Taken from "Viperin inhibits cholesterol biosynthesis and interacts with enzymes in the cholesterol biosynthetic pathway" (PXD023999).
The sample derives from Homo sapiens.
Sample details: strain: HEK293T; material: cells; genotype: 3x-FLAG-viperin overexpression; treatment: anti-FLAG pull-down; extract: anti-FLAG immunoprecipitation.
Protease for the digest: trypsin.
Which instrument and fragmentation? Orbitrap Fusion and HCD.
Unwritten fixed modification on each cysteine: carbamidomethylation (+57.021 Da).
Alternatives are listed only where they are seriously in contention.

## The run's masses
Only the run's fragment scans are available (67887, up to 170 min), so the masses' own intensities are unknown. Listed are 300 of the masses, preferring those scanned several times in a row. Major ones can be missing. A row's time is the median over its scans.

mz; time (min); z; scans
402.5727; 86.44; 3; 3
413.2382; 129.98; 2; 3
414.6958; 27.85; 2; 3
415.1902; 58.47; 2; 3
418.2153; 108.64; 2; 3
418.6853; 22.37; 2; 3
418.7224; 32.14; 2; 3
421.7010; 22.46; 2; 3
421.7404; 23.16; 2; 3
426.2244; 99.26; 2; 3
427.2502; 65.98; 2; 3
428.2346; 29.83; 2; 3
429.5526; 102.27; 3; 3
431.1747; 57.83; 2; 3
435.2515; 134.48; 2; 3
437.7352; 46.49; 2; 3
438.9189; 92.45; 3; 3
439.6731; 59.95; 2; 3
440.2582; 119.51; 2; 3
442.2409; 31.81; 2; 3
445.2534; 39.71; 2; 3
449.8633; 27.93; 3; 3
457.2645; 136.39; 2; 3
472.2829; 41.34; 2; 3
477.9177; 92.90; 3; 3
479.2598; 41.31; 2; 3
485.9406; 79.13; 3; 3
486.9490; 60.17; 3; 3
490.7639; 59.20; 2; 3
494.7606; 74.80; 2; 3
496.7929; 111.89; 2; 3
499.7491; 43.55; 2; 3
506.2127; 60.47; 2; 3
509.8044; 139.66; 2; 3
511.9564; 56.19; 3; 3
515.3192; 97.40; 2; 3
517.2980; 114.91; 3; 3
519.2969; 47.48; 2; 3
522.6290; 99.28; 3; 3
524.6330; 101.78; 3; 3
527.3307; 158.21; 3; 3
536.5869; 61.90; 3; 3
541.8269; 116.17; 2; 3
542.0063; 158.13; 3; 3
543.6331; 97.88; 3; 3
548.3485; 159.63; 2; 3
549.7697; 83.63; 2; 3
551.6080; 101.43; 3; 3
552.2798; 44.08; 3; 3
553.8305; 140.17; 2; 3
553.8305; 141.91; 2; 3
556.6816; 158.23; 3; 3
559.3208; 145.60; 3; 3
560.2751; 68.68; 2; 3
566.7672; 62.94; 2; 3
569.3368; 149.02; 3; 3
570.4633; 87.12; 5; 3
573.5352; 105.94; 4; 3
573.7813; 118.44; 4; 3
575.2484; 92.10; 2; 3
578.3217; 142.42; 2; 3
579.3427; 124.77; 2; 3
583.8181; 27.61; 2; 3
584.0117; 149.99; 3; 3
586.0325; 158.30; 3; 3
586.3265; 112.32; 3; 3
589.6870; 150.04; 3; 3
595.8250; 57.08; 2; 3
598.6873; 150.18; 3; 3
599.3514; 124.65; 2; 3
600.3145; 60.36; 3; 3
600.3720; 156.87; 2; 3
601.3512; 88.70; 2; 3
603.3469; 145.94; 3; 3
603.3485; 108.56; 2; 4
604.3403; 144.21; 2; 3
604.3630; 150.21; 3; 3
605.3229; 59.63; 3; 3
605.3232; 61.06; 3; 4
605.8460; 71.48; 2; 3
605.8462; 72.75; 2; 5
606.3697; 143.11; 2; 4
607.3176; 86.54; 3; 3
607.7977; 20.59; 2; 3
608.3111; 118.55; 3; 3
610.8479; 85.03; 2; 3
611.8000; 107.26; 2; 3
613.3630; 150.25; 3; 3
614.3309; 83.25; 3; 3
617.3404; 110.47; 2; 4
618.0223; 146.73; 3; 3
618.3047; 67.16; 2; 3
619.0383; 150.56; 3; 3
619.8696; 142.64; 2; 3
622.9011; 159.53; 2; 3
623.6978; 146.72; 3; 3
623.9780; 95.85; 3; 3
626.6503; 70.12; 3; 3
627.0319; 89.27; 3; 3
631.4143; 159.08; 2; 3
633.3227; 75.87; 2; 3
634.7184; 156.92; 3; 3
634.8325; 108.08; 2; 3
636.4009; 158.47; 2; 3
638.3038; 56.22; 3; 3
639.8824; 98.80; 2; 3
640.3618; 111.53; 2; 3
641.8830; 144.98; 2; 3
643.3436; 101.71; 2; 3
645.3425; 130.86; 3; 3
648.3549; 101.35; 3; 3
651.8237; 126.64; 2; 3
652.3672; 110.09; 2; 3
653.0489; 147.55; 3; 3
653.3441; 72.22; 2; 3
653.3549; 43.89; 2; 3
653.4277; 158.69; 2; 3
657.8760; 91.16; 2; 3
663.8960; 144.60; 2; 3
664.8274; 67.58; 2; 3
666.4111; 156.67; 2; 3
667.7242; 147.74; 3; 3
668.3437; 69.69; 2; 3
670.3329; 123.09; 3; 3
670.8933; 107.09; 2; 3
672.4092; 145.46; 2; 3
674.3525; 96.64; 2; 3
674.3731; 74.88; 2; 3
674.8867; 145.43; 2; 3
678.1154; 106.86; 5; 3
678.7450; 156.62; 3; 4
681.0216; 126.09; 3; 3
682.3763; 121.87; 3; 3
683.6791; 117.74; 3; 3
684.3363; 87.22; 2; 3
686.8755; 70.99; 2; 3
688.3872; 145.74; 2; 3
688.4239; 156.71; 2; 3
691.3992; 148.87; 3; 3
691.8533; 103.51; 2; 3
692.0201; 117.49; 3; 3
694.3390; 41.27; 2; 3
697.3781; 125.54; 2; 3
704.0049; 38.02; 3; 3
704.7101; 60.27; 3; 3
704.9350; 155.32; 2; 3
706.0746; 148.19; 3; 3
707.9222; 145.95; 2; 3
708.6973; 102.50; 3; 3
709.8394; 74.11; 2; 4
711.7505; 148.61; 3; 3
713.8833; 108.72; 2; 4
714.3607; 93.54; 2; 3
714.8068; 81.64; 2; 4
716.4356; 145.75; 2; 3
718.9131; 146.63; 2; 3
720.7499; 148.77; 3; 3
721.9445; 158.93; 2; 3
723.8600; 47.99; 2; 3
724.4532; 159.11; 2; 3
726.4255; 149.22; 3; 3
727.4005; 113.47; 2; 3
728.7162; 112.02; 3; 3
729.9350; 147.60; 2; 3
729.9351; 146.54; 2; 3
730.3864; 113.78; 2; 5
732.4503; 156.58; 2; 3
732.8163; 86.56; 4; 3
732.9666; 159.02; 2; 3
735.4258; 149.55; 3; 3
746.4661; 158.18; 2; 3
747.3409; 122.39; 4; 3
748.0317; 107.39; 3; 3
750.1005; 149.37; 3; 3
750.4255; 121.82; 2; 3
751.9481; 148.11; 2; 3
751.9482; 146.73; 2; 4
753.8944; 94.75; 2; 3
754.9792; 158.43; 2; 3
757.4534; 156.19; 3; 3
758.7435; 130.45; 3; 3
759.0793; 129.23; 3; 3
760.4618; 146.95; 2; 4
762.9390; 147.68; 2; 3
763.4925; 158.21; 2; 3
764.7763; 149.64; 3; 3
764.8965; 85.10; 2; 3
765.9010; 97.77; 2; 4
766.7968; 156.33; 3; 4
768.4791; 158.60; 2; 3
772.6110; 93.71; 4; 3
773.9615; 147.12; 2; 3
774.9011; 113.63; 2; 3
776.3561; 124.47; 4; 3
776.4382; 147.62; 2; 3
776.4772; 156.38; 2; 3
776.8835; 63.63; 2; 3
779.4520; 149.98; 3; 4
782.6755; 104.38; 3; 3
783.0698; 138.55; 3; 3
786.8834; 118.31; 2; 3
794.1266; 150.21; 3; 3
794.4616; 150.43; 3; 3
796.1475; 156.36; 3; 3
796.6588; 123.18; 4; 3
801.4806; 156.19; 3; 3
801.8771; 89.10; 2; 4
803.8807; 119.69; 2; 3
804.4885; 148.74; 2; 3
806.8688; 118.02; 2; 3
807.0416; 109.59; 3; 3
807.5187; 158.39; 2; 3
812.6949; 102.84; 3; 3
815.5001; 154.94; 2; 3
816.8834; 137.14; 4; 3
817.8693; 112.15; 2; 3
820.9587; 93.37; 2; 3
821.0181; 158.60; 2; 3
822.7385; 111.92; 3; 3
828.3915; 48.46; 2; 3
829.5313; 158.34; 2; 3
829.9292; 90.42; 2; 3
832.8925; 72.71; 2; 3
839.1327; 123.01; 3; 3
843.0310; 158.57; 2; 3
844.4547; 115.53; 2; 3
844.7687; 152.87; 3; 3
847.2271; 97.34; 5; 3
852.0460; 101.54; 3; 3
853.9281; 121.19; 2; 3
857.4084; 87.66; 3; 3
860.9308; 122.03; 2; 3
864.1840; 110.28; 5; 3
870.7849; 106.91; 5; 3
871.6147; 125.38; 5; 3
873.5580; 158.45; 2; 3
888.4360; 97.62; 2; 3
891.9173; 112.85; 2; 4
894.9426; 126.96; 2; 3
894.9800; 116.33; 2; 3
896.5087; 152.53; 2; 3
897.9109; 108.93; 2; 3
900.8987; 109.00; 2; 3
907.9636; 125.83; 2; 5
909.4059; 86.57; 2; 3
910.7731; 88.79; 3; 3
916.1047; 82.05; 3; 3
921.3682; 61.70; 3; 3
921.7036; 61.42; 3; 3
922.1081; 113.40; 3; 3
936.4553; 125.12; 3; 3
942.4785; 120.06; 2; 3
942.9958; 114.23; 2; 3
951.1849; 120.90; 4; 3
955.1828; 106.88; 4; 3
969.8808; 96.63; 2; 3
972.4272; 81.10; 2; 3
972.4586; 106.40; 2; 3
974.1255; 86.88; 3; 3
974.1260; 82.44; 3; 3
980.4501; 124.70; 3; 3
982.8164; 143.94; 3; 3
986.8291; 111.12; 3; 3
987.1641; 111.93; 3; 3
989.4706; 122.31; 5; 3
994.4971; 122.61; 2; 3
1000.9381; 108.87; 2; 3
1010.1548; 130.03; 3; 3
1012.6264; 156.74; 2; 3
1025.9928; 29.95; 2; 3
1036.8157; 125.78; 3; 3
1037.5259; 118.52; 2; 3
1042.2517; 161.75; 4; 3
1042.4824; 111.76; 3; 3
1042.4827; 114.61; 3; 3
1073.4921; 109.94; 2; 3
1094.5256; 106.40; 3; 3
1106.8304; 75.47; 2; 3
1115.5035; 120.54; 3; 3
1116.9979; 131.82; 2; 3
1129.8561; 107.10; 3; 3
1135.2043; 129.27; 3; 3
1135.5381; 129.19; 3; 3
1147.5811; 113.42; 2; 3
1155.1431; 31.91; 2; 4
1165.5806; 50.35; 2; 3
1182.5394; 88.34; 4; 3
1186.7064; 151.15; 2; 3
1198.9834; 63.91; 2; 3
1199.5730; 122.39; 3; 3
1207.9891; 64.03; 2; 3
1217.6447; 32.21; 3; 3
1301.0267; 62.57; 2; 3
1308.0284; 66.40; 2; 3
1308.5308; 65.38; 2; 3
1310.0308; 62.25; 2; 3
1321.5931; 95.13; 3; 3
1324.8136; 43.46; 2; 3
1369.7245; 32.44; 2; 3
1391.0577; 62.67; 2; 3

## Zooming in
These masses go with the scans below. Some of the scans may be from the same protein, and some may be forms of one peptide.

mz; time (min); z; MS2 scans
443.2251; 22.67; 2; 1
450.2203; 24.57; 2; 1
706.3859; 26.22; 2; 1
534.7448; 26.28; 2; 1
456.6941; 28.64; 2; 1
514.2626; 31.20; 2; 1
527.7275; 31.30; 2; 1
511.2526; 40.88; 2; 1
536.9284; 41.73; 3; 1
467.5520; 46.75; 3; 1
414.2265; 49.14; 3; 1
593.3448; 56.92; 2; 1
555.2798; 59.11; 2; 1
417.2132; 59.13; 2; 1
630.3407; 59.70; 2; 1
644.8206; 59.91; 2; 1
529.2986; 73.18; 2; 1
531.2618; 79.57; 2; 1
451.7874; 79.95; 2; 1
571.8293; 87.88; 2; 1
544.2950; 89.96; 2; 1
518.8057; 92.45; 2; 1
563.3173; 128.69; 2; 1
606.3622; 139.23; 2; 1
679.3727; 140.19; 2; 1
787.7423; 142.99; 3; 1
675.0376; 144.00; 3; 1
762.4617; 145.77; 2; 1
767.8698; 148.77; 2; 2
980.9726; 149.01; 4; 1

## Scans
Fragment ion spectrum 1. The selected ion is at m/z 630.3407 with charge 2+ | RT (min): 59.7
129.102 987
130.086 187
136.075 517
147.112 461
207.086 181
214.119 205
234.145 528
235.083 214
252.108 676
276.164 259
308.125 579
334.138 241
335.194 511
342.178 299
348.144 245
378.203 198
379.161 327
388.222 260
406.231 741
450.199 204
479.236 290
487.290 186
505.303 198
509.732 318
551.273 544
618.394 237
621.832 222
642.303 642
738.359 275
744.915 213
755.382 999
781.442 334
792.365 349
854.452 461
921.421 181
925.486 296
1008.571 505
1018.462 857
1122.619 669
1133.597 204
Peak assignments: 147.112: y1 +K, 234.145: y2 +S, 335.194: y3 +T, 406.231: y4 +A, 505.303: y5 +V, 618.394: y6 +L, 781.442: y7 +Y, 1008.571: y9 +NL, 1122.619: y10 +N, 252.108: b2 +HN, 479.236: b4 +NL, 642.303: b5 +Y, 755.382: b6 +L, 378.203: b6++, 854.452: b7 +V, 925.486: b8 +A, 129.102: y1-H2O, 130.086: y1-NH3, 388.222: y4-H2O, 487.290: y5-H2O, 235.083: b2-NH3, 348.144: b3-H2O, 738.359: b6-NH3, 621.832: precursor-NH3++, 342.178: internal NNL, 136.075: Imm-Y
Best hit: HNNLYLVATSK
How sure: 0.99

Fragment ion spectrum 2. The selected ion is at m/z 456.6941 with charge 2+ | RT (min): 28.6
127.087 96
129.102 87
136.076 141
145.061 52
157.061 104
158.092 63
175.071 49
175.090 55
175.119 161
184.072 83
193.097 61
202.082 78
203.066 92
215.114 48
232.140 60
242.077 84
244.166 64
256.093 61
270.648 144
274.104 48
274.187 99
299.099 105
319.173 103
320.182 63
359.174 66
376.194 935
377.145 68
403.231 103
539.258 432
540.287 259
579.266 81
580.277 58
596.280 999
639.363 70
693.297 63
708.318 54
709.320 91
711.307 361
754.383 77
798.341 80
Peak assignments: 175.119: y1 +R, 232.140: y2 +G, 319.173: y3 +S, 376.194: y4 +G, 539.258: y5 +Y, 596.280: y6 +G, 711.307: y7 +D, 798.341: y8 +S, 202.082: b3 +GGS, 158.092: y1-NH3, 215.114: y2-NH3, 693.297: y7-H2O, 184.072: b3-H2O, 299.099: b4-H2O, 145.061: internal GS, 175.071: internal SD-CO, 203.066: internal SD, 136.076: Imm-Y
Best hit: GGSDGYGSGR
How sure: 0.99

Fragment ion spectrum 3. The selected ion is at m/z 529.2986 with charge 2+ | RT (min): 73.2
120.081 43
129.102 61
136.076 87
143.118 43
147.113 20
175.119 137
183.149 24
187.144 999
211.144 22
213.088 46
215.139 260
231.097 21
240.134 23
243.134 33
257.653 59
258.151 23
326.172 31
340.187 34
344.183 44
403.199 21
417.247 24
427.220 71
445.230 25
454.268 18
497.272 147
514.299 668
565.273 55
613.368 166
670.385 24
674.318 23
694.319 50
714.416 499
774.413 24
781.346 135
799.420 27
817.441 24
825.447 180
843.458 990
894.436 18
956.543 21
Peak assignments: 175.119: y1 +R, 417.247: y3 +LE, 514.299: y4 +P, 257.653: y4++, 613.368: y5 +V, 714.416: y6 +T, 843.458: y7 +E, 956.543: y8 +L, 215.139: b2 +TL, 344.183: b3 +E, 445.230: b4 +T, 497.272: y4-NH3, 825.447: y7-H2O, 326.172: b3-H2O, 427.220: b4-H2O, 187.144: a2, 183.149: internal PL-CO, 211.144: internal PL, 213.088: internal ET-H2O, 231.097: internal ET, 243.134: internal LE, 340.187: internal PLE
Best hit: TLETVPLER
How sure: 0.99

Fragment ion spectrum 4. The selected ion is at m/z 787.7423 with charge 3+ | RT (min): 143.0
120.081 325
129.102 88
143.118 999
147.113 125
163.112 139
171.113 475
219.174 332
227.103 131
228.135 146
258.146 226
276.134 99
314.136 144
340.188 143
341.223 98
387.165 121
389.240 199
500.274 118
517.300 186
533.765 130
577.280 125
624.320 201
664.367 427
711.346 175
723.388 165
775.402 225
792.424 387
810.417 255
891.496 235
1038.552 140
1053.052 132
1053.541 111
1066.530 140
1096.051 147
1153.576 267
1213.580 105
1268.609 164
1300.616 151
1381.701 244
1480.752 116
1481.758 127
Peak assignments: 147.113: y1 +K, 389.240: y3 +LE, 517.300: y4 +Q, 664.367: y5 +F, 792.424: y6 +Q, 891.496: y7 +V, 1038.552: y8 +F, 1153.576: y9 +D, 1268.609: y10 +D, 1381.701: y11 +I, 1480.752: y12 +V, 1096.051: y18++, 171.113: b2 +AV, 258.146: b3 +S, 129.102: y1-H2O, 500.274: y4-NH3, 775.402: y6-NH3, 143.118: a2, 227.103: internal PE, 228.135: internal VQ, 276.134: internal QF, 314.136: internal SPE, 340.188: internal PEL, 723.388: internal PELFHV, 120.081: Imm-F, 1481.758: y12 13C
Best hit: AVSPELFHVIDDFVQFQLEK
How sure: 0.99

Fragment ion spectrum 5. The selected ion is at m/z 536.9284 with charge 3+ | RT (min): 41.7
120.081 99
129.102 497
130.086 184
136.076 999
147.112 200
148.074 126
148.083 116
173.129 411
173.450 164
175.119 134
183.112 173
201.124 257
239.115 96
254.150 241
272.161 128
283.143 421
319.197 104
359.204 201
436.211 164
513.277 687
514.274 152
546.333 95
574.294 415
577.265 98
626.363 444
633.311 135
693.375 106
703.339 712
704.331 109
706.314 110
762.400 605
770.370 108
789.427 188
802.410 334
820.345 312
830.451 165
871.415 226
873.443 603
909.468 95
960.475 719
Peak assignments: 147.112: y1 +K, 319.197: y3 +TA, 513.277: y5 +GH, 626.363: y6 +L, 789.427: y7 +Y, 577.265: b5, 706.314: b6 +E, 820.345: b7 +N, 129.102: y1-H2O, 130.086: y1-NH3, 201.124: y2-NH3, 136.076: Imm-Y
Best hit: M(ox)KETAENYLGHTAK
How sure: 0.99

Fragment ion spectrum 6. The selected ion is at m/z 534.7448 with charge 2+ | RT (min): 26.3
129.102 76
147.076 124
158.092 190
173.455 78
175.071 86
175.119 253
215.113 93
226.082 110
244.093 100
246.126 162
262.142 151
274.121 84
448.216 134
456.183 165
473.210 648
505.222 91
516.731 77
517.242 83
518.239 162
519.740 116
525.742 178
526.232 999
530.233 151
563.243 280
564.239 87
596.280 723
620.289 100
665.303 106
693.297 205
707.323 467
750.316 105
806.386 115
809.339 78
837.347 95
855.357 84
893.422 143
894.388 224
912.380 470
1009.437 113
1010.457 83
Peak assignments: 175.119: y1 +R, 596.280: y6, 855.357: y9 +GSD, 912.380: y10 +G, 473.210: b5, 530.233: b6 +G, 693.297: b7 +Y, 750.316: b8 +G, 837.347: b9 +S, 158.092: y1-NH3, 215.113: y2-NH3, 456.183: b5-NH3, 665.303: a7, 525.742: precursor-H2O++, 526.232: precursor-NH3++
Best hit: RGGSDGYGSGR
How sure: 0.99

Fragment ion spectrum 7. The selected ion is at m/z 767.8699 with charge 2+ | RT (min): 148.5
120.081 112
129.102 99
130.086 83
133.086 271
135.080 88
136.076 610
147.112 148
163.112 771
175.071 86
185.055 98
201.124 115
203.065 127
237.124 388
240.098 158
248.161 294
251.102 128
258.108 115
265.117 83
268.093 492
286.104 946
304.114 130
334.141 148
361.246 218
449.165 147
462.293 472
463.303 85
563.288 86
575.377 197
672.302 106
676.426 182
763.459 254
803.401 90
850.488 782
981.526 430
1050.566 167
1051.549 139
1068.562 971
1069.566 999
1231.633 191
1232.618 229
Peak assignments: 147.112: y1 +K, 248.161: y2 +T, 361.246: y3 +L, 462.293: y4 +T, 575.377: y5 +L, 676.426: y6 +T, 763.459: y7 +S, 850.488: y8 +S, 981.526: y9 +M, 1068.562: y10 +S, 1231.633: y11 +Y, 203.065: b2 +DS, 304.114: b3 +T, 129.102: y1-H2O, 130.086: y1-NH3, 185.055: b2-H2O, 286.104: b3-H2O, 449.165: b4-H2O, 175.071: a2, 237.124: internal TY-CO, 251.102: internal YS, 265.117: internal TY, 136.076: Imm-Y, 1069.566: y10 13C
Best hit: DSTYSMSSTLTLTK
How sure: 0.99

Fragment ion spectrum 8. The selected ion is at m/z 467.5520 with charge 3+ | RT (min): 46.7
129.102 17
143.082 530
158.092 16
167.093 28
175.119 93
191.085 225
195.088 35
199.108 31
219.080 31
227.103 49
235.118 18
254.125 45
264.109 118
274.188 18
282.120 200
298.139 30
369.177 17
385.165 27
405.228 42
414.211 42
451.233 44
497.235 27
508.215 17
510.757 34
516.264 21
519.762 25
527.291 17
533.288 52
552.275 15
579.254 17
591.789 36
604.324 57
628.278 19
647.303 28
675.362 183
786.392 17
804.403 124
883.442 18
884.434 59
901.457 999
Peak assignments: 175.119: y1 +R, 274.188: y2 +V, 405.228: y3 +M, 533.288: y4 +Q, 604.324: y5 +A, 675.362: y6 +A, 804.403: y7 +E, 901.457: y8 +P, 451.233: y8++, 519.762: y9++ +H, 591.789: y11++ +SG, 219.080: b2 +SM, 158.092: y1-NH3, 516.264: y4-NH3, 786.392: y7-H2O, 883.442: y8-H2O, 884.434: y8-NH3, 510.757: y9-H2O++, 191.085: a2, 143.082: internal AA, 167.093: internal GH-CO, 195.088: internal GH, 199.108: internal PE-CO, 227.103: internal PE, 235.118: internal HP, 264.109: internal SGH-H2O, 282.120: internal SGH, 298.139: internal PEA, 369.177: internal PEAA, 497.235: internal PEAAQ, 628.278: internal PEAAQM
Best hit: SMSGHPEAAQMVR
How sure: 0.99

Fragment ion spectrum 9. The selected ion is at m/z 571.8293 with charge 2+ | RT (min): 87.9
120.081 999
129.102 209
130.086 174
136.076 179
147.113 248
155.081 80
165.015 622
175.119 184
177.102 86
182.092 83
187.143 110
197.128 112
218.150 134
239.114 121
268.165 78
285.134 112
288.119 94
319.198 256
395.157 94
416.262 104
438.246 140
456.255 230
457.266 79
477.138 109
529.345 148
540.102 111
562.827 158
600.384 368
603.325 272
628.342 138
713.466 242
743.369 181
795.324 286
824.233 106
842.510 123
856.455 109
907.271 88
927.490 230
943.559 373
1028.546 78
Peak assignments: 175.119: y1 +R, 416.262: y3 +LQ, 529.345: y4 +L, 600.384: y5 +A, 713.466: y6 +L, 842.510: y7 +E, 943.559: y8 +T, 182.092: b2-H2O, 562.827: precursor-H2O++
Best hit: QATELALLQR
How sure: 0.99

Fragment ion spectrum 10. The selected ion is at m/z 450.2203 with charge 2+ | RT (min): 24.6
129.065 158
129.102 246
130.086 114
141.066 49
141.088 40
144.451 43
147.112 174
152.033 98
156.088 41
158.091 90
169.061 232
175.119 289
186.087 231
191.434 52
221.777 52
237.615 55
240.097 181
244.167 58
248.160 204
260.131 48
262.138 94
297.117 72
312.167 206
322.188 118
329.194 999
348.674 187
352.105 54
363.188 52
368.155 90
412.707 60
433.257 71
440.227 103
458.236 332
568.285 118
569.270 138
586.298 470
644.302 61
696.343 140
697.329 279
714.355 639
Peak assignments: 175.119: y1 +R, 329.194: y3 +PG, 458.236: y4 +E, 586.298: y5 +Q, 714.355: y6 +Q, 186.087: b2 +GQ, 312.167: y3-NH3, 440.227: y4-H2O, 568.285: y5-H2O, 569.270: y5-NH3, 696.343: y6-H2O, 697.329: y6-NH3, 348.674: y6-H2O++, 412.707: y7-H2O++, 169.061: b2-NH3, 297.117: b3-NH3, 158.091: a2
Best hit: GQQQEPGR
How sure: 0.99

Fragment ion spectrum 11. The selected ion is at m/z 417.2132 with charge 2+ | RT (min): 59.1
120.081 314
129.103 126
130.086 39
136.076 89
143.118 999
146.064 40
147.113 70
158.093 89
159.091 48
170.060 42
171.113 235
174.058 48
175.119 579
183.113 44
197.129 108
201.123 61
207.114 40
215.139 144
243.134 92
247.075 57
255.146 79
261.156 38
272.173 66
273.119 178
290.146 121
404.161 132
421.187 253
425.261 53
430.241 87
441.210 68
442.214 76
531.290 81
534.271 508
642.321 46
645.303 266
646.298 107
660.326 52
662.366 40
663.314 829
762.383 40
Peak assignments: 175.119: y1 +R, 290.146: y2 +D, 421.187: y3 +M, 534.271: y4 +L, 663.314: y5 +E, 762.383: y6 +V, 171.113: b2 +AV, 158.093: y1-NH3, 273.119: y2-NH3, 404.161: y3-NH3, 645.303: y5-H2O, 143.118: a2, 215.139: internal EL-CO, 243.134: internal EL, 247.075: internal MD
Best hit: AVELMDR
How sure: 0.99

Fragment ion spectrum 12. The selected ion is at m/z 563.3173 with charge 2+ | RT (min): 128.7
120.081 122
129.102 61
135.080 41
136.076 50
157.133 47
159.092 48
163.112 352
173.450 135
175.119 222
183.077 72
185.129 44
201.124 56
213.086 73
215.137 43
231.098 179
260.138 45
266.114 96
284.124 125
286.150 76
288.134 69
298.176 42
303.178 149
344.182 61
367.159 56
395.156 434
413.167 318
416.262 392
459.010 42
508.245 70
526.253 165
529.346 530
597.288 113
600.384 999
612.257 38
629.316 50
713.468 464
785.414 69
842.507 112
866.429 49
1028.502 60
Relative to scan 9, the neutral mass is about 17.02 Da lighter. Recurring here: scan 9's y1, y3, y4, y5, y6 and y7.
Peak assignments: 175.119: y1 +R, 303.178: y2 +Q, 416.262: y3 +L, 529.346: y4 +L, 600.384: y5 +A, 713.468: y6 +L, 842.507: y7 +E, 183.077: b2 +(pyro)-QA, 284.124: b3 +T, 413.167: b4 +E, 526.253: b5 +L, 597.288: b6 +A, 286.150: y2-NH3, 266.114: b3-H2O, 395.156: b4-H2O, 508.245: b5-H2O, 157.133: internal LA-CO, 185.129: internal LA, 213.086: internal TE-H2O, 231.098: internal TE, 344.182: internal TEL
Best hit: (pyro)-QATELALLQR
How sure: 0.99

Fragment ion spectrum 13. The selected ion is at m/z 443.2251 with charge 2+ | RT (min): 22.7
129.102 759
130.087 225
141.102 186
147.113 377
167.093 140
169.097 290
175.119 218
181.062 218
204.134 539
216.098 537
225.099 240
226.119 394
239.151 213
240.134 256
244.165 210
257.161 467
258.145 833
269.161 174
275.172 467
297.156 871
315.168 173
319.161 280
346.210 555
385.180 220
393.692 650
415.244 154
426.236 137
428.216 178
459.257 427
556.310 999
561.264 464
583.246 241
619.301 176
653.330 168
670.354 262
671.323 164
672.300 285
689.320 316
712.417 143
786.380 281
Peak assignments: 147.113: y1 +K, 459.257: y4 +PQS, 556.310: y5 +P, 670.354: y6 +N, 216.098: b2 +SQ, 129.102: y1-H2O, 130.087: y1-NH3, 653.330: y6-NH3
Best hit: SQNPPQSK
How sure: 0.95

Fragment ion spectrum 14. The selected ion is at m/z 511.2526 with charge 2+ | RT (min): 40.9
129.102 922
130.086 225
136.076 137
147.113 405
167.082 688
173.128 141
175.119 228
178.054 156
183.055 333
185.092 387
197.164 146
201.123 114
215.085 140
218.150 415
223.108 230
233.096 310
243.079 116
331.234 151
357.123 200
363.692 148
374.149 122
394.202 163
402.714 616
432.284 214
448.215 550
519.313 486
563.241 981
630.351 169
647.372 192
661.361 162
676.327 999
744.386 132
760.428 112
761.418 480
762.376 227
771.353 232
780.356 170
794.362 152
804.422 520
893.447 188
Peak assignments: 147.113: y1 +K, 218.150: y2 +A, 331.234: y3 +L, 432.284: y4 +T, 519.313: y5 +S, 647.372: y6 +Q, 761.418: y7 +N, 129.102: y1-H2O, 130.086: y1-NH3, 201.123: y2-NH3, 630.351: y6-NH3, 744.386: y7-NH3, 243.079: b2-H2O, 357.123: b3-H2O, 233.096: a2, 374.149: internal MNQ
Best hit: EMNQSTLAK
How sure: 0.99

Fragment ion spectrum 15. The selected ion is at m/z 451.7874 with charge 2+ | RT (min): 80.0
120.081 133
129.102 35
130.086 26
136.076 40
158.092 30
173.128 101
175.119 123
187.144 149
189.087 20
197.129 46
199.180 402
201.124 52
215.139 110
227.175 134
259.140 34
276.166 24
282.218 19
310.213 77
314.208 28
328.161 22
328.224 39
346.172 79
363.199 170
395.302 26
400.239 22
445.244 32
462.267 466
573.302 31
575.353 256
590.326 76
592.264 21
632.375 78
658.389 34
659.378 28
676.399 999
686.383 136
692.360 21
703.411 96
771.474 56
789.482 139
Peak assignments: 175.119: y1 +R, 276.166: y2 +T, 363.199: y3 +S, 462.267: y4 +V, 575.353: y5 +L, 676.399: y6 +T, 789.482: y7 +L, 227.175: b2 +LL, 328.224: b3 +T, 158.092: y1-NH3, 259.140: y2-NH3, 346.172: y3-NH3, 445.244: y4-NH3, 658.389: y6-H2O, 659.378: y6-NH3, 771.474: y7-H2O, 310.213: b3-H2O, 199.180: a2, 187.144: internal LT-CO, 189.087: internal ST, 197.129: internal LT-H2O, 215.139: internal LT, 314.208: internal TLV
Best hit: LLTLVSTR
How sure: 0.99

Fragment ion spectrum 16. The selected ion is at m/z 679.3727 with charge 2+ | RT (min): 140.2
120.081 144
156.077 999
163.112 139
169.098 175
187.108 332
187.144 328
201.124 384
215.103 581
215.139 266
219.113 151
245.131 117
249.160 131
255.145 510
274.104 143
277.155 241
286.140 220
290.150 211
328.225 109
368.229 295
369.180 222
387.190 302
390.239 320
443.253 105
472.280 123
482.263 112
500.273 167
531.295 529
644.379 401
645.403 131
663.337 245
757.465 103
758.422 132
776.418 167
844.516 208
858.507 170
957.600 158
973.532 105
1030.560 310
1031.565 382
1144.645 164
Peak assignments: 156.077: y1 +H, 255.145: y2 +V, 368.229: y3 +L, 531.295: y4 +Y, 644.379: y5 +I, 757.465: y6 +I, 858.507: y7 +T, 973.532: y8 +D, 1030.560: y9 +G, 215.103: b2 +VD, 187.108: a2, 187.144: internal TI-CO, 215.139: internal TI, 249.160: internal IY-CO, 274.104: internal GDT, 277.155: internal IY, 286.140: internal DIG, 328.225: internal TII, 387.190: internal IGDT, 390.239: internal IIY, 443.253: internal DTII, 1031.565: y9 13C
Best hit: VDIGDTIIYLVH
How sure: 0.99

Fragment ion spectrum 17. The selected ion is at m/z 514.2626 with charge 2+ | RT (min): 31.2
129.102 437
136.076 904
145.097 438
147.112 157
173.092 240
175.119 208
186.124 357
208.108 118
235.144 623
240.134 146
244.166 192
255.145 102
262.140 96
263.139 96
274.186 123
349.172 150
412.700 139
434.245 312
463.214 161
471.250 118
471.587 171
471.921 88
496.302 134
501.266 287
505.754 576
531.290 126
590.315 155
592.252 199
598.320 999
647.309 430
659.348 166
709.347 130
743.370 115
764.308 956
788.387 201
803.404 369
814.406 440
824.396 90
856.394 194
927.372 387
Peak assignments: 175.119: y1 +R, 274.186: y2 +V, 531.290: y4 +EQ, 659.348: y5 +Q, 788.387: y6 +E, 240.134: b2 +(pyro)-QK, 505.754: precursor-NH3++
Best hit: (pyro)-QKEQEQVR
How sure: 0.90

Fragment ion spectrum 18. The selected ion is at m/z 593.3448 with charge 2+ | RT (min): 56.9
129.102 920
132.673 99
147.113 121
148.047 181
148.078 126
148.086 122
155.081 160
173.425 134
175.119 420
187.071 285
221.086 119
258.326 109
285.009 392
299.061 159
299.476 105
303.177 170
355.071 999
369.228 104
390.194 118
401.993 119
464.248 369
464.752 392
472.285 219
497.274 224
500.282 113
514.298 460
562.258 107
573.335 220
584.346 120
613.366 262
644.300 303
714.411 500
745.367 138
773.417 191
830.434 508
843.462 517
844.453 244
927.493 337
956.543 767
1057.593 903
Against scan 3, this peptide measures about 128.09 Da heavier. Recurring here: scan 3's y1, y4, y5, y6, y7 and y8. Moved by the same mass: that scan's b3 to 472.285 (b4 here), b4 to 573.335 (b5 here).
Peak assignments: 175.119: y1 +R, 514.298: y4 +PLE, 613.366: y5 +V, 714.411: y6 +T, 843.462: y7 +E, 956.543: y8 +L, 1057.593: y9 +T, 472.285: b4, 573.335: b5 +T, 497.274: y4-NH3, 584.346: precursor-H2O++
Best hit: KTLETVPLER
How sure: 0.99

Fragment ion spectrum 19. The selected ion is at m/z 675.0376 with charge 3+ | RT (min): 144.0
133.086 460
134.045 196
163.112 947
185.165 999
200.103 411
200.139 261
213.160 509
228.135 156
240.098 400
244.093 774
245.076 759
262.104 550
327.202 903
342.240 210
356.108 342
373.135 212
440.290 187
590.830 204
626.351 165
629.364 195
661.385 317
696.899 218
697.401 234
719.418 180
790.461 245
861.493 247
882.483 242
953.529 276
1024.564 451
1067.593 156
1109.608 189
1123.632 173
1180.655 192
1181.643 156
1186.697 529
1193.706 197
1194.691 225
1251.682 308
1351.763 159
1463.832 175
Peak assignments: 134.045: y1 +D, 262.104: y2 +Q, 213.160: b2 +LV, 327.202: b3 +N, 440.290: b4 +L, 1193.706: b11, 661.385: b12++ +Q, 696.899: b13++ +A, 1463.832: b14 +A, 244.093: y2-H2O, 245.076: y2-NH3, 373.135: y3-NH3, 185.165: a2, 200.103: internal QA, 200.139: internal NL-CO, 228.135: internal NL, 697.401: b13++ 13C
Best hit: LVNLYGLLHGLQAAVAQQD
How sure: 0.99

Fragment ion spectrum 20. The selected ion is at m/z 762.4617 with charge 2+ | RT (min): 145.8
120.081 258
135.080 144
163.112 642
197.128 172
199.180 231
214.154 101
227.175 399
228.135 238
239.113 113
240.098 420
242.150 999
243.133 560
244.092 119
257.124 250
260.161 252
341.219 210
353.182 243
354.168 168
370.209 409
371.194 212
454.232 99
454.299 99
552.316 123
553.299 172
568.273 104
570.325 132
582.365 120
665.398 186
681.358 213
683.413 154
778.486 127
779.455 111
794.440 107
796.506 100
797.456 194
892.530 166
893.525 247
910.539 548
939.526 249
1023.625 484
Peak assignments: 260.161: y2 +QL, 227.175: b2 +IL, 454.299: b4 +VQ, 582.365: b5 +Q, 683.413: b6 +T, 796.506: b7 +L, 910.539: b8 +N, 1023.625: b9 +I, 242.150: y2-H2O, 243.133: y2-NH3, 370.209: y3-H2O, 371.194: y3-NH3, 665.398: b6-H2O, 778.486: b7-H2O, 779.455: b7-NH3, 892.530: b8-H2O, 893.525: b8-NH3, 199.180: a2, 228.135: internal VQ, 257.124: internal QQ, 341.219: internal LVQ
Best hit: ILVQQTLNILQQL
How sure: 0.99

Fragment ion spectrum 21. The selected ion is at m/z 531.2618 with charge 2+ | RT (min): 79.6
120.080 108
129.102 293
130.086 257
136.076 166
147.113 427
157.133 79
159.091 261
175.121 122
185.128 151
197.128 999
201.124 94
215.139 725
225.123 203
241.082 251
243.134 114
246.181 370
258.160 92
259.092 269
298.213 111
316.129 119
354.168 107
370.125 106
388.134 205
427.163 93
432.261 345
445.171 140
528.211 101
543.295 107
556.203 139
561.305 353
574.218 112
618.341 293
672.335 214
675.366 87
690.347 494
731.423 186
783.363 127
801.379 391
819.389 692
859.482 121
Peak assignments: 147.113: y1 +K, 246.181: y2 +V, 432.261: y3 +W, 561.305: y4 +E, 690.347: y5 +E, 819.389: y6 +E, 243.134: b2 +EL, 129.102: y1-H2O, 130.086: y1-NH3, 543.295: y4-H2O, 672.335: y5-H2O, 801.379: y6-H2O, 225.123: b2-H2O, 354.168: b3-H2O, 215.139: a2, 241.082: internal EE-H2O, 259.092: internal EE, 316.129: internal EW, 370.125: internal EEE-H2O, 388.134: internal EEE, 427.163: internal EEW-H2O, 445.171: internal EEW, 574.218: internal EEEW, 159.091: Imm-W
Best hit: ELEEEWVK
How sure: 0.99

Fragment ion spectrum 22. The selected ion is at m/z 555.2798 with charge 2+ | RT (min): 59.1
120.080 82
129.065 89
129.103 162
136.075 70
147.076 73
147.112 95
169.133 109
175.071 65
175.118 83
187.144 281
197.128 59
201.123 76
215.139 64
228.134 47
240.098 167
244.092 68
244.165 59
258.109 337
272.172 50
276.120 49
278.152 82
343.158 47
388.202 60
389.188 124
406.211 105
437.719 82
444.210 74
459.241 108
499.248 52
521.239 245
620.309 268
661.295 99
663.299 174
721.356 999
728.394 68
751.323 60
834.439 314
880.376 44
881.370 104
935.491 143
Peak assignments: 147.112: y1 +K, 278.152: y2 +M, 406.211: y3 +Q, 521.239: y4 +D, 620.309: y5 +V, 721.356: y6 +T, 834.439: y7 +I, 935.491: y8 +T, 175.071: b2 +SS, 276.120: b3 +T, 129.103: y1-H2O, 388.202: y3-H2O, 389.188: y3-NH3, 459.241: y8-H2O++, 258.109: b3-H2O, 147.076: a2, 187.144: internal TI-CO, 197.128: internal TI-H2O, 201.123: internal TV, 215.139: internal TI, 244.092: internal DQ, 444.210: internal TVDQ
Best hit: SSTITVDQMK
How sure: 0.99

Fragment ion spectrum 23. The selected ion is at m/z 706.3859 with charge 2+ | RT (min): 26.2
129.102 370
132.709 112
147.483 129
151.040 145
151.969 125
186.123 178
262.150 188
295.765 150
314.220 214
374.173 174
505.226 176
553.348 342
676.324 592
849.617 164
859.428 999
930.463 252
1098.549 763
Peak assignments: 859.428: y10, 930.463: y11 +A, 1098.549: y13 +PA, 186.123: b2 +KG, 314.220: b3 +K, 553.348: b6 +PAA, 129.102: y1-H2O
Best hit: KGKPAAPGGAGNTGTK
How sure: 0.90

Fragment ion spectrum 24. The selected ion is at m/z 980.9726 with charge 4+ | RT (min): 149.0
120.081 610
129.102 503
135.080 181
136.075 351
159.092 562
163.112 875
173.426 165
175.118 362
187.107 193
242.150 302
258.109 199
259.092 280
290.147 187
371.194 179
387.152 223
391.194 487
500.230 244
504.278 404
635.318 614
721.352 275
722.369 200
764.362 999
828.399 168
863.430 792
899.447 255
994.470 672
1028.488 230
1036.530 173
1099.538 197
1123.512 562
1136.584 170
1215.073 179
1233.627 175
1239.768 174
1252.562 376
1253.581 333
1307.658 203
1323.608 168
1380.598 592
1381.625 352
Peak assignments: 175.118: y1 +R, 290.147: y2 +D, 391.194: y3 +T, 504.278: y4 +L, 635.318: y5 +M, 764.362: y6 +E, 863.430: y7 +V, 994.470: y8 +M, 1123.512: y9 +E, 1252.562: y10 +E, 242.150: b2 +LQ, 371.194: b3 +E, 500.230: b4 +E, 899.447: b8, 1028.488: b9 +E, 258.109: internal QE, 259.092: internal EE, 387.152: internal QEE
Best hit: LQEELSQAESTIDELKEQVDAALGAEEMVEMLTDR
How sure: 0.99

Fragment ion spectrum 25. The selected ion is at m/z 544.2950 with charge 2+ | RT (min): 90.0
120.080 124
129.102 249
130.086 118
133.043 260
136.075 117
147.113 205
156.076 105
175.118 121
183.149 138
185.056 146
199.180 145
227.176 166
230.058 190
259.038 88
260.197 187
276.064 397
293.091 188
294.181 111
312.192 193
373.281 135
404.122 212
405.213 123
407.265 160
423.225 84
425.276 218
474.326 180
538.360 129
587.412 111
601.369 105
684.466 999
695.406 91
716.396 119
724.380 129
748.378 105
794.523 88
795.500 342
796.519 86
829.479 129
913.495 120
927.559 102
Peak assignments: 147.113: y1 +K, 260.197: y2 +L, 373.281: y3 +L, 474.326: y4 +T, 587.412: y5 +L, 684.466: y6 +P, 927.559: y8 +DQ, 276.064: b2 +CD, 404.122: b3 +Q, 129.102: y1-H2O, 130.086: y1-NH3, 795.500: y7-NH3, 133.043: a1, 199.180: internal LL-CO, 227.176: internal LL, 294.181: internal PLT-H2O, 312.192: internal PLT, 425.276: internal PLTL, 538.360: internal PLTLL
Best hit: CDQPLTLLK
How sure: 0.99

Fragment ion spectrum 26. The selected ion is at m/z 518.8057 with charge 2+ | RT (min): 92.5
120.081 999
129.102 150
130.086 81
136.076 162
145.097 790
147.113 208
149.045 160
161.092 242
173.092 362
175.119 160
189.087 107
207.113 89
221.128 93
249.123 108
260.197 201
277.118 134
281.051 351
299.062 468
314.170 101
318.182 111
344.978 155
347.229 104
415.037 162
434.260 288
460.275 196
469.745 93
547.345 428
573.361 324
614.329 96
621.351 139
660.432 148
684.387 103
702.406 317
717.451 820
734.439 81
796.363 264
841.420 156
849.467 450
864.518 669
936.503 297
Peak assignments: 147.113: y1 +K, 347.229: y3 +TV, 434.260: y4 +S, 547.345: y5 +I, 660.432: y6 +I, 717.451: y7 +G, 864.518: y8 +F, 173.092: b2 +TA, 129.102: y1-H2O, 130.086: y1-NH3, 145.097: a2, 318.182: internal FGI, 120.081: Imm-F
Best hit: TAFGIISTVK
How sure: 0.99
Likely also present: TSFEIAELK [z=2] - 189.087: b2, 260.197: y2, 460.275: y4, 573.361: y5, 702.406: y6, 849.467: y7, 936.503: y8

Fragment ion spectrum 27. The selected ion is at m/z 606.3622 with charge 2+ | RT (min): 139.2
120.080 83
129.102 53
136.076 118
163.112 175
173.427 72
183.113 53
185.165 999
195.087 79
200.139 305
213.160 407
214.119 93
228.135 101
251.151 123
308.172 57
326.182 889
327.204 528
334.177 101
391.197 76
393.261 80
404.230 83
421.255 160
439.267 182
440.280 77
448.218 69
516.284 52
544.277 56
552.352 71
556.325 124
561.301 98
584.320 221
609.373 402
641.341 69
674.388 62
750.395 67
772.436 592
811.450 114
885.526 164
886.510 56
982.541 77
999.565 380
Peak assignments: 326.182: y3 +HGL, 439.267: y4 +L, 552.352: y5 +L, 609.373: y6 +G, 772.436: y7 +Y, 885.526: y8 +L, 999.565: y9 +N, 213.160: b2 +LV, 327.204: b3 +N, 308.172: y3-H2O, 421.255: y4-H2O, 982.541: y9-NH3, 185.165: a2, 195.087: internal HG, 200.139: internal NL-CO, 214.119: internal VN, 228.135: internal NL, 251.151: internal LH, 334.177: internal LYG, 391.197: internal NLY, 448.218: internal NLYG, 136.076: Imm-Y
Best hit: LVNLYGLLHGL
How sure: 0.99

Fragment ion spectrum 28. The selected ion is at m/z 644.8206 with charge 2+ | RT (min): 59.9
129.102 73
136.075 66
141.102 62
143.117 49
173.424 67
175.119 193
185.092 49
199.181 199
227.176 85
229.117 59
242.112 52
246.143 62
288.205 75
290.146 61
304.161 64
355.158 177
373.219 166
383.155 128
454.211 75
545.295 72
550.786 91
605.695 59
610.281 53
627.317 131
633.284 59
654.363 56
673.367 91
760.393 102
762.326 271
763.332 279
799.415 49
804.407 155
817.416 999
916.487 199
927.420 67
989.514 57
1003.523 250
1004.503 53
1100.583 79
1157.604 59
Peak assignments: 175.119: y1 +R, 288.205: y2 +L, 545.295: y4 +QE, 673.367: y5 +Q, 760.393: y6 +S, 817.416: y7 +G, 916.487: y8 +V, 1003.523: y9 +S, 1100.583: y10 +P, 550.786: y10++, 1157.604: y11 +G, 799.415: y7-H2O, 454.211: b5-H2O, 185.092: internal PS, 242.112: internal GPS
Best hit: MGPSVGSQQELR
How sure: 0.99

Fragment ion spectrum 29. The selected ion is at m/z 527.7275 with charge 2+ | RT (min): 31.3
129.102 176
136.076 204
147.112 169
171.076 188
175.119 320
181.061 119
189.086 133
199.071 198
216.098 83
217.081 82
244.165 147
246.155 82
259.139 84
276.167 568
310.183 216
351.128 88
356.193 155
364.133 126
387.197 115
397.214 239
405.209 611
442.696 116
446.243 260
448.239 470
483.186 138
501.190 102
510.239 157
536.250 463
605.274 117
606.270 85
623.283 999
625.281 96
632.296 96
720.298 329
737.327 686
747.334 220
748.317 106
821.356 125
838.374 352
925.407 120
Peak assignments: 175.119: y1 +R, 276.167: y2 +T, 405.209: y3 +E, 536.250: y4 +M, 623.283: y5 +S, 737.327: y6 +N, 838.374: y7 +T, 925.407: y8 +S, 217.081: b2 +ES, 259.139: y2-NH3, 387.197: y3-H2O, 605.274: y5-H2O, 720.298: y6-NH3, 199.071: b2-H2O, 501.190: b5-H2O, 189.086: a2, 216.098: internal TN
Best hit: ESTNSMETR
How sure: 0.99

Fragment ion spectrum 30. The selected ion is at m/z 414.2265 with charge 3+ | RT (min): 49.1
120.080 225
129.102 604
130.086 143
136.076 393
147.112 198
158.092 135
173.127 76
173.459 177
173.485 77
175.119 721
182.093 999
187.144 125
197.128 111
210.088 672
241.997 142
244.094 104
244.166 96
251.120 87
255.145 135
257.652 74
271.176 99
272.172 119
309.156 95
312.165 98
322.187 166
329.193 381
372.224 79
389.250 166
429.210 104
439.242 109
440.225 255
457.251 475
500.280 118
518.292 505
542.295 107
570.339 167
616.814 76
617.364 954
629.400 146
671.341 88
Peak assignments: 175.119: y1 +R, 272.172: y2 +P, 329.193: y3 +G, 457.251: y4 +Q, 570.339: y5 +I, 429.210: b4, 542.295: b5 +L, 671.341: b6 +E, 158.092: y1-NH3, 255.145: y2-NH3, 312.165: y3-NH3, 439.242: y4-H2O, 440.225: y4-NH3
Best hit: GKQDLEIQGPR
How sure: 0.99

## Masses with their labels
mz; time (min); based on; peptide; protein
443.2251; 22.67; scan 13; SQNPPQSK; CELF1 (or a close relative)
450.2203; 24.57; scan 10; GQQQEPGR; BAZ1A
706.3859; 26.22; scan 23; KGKPAAPGGAGNTGTK; CKAP5
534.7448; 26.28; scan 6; RGGSDGYGSGR; HNRNPA2B1
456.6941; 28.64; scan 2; GGSDGYGSGR; HNRNPA2B1
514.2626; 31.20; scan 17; (pyro)-QKEQEQVR; WASH2P (or a close relative)
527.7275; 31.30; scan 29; ESTNSMETR; VBP1
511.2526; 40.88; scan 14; EMNQSTLAK; SATB2
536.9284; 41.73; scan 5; M(ox)KETAENYLGHTAK; HSPA9
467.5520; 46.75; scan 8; SMSGHPEAAQMVR; CKAP5
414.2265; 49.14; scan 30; GKQDLEIQGPR; TRAPPC8
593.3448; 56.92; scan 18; KTLETVPLER; HNRNPA2B1
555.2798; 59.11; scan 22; SSTITVDQMK; PDCD4
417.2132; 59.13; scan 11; AVELMDR; CKAP5
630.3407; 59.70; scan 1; HNNLYLVATSK; AP1M1
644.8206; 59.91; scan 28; MGPSVGSQQELR; BUB1
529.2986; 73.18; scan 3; TLETVPLER; HNRNPA2B1
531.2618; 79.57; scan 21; ELEEEWVK; CKAP5
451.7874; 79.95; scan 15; LLTLVSTR; BAZ1A
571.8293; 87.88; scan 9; QATELALLQR; ARHGEF2
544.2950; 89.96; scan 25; CDQPLTLLK; METTL9
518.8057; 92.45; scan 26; TAFGIISTVK; RPP30
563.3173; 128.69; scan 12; (pyro)-QATELALLQR; ARHGEF2
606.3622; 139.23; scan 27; LVNLYGLLHGL; ARHGEF2
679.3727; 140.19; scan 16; VDIGDTIIYLVH; LARS1
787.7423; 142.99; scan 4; AVSPELFHVIDDFVQFQLEK; DICER1
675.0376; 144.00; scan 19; LVNLYGLLHGLQAAVAQQD; ARHGEF2
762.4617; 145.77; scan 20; ILVQQTLNILQQL; CKAP5
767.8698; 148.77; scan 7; DSTYSMSSTLTLTK; -
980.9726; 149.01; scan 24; LQEELSQAESTIDELKEQVDAALGAEEMVEMLTDR; DCTN1

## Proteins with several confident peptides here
- Scans 2, 3, 6 and 18: 4 peptides of Heterogeneous nuclear ribonucleoproteins A2/B1 (HNRNPA2B1, P22626). These scans cover residues 3-12 and 228-238 of its 353 residues.
- Scans 8, 11, 20, 21 and 23: 5 peptides of Cytoskeleton-associated protein 5 (CKAP5, Q14008). These scans cover residues 213-220, 557-572, 626-632, 915-927 and 1469-1481 of its 2032 residues.
- Scans 9, 12, 19 and 27: 3 peptides of Rho guanine nucleotide exchange factor 2 (ARHGEF2, Q92974). These scans cover residues 742-760 and 800-809 of its 986 residues.
- Scans 10 and 15: 2 peptides of Bromodomain adjacent to zinc finger domain protein 1A (BAZ1A, Q9NRL2). These scans cover residues 624-631 and 1286-1293 of its 1556 residues.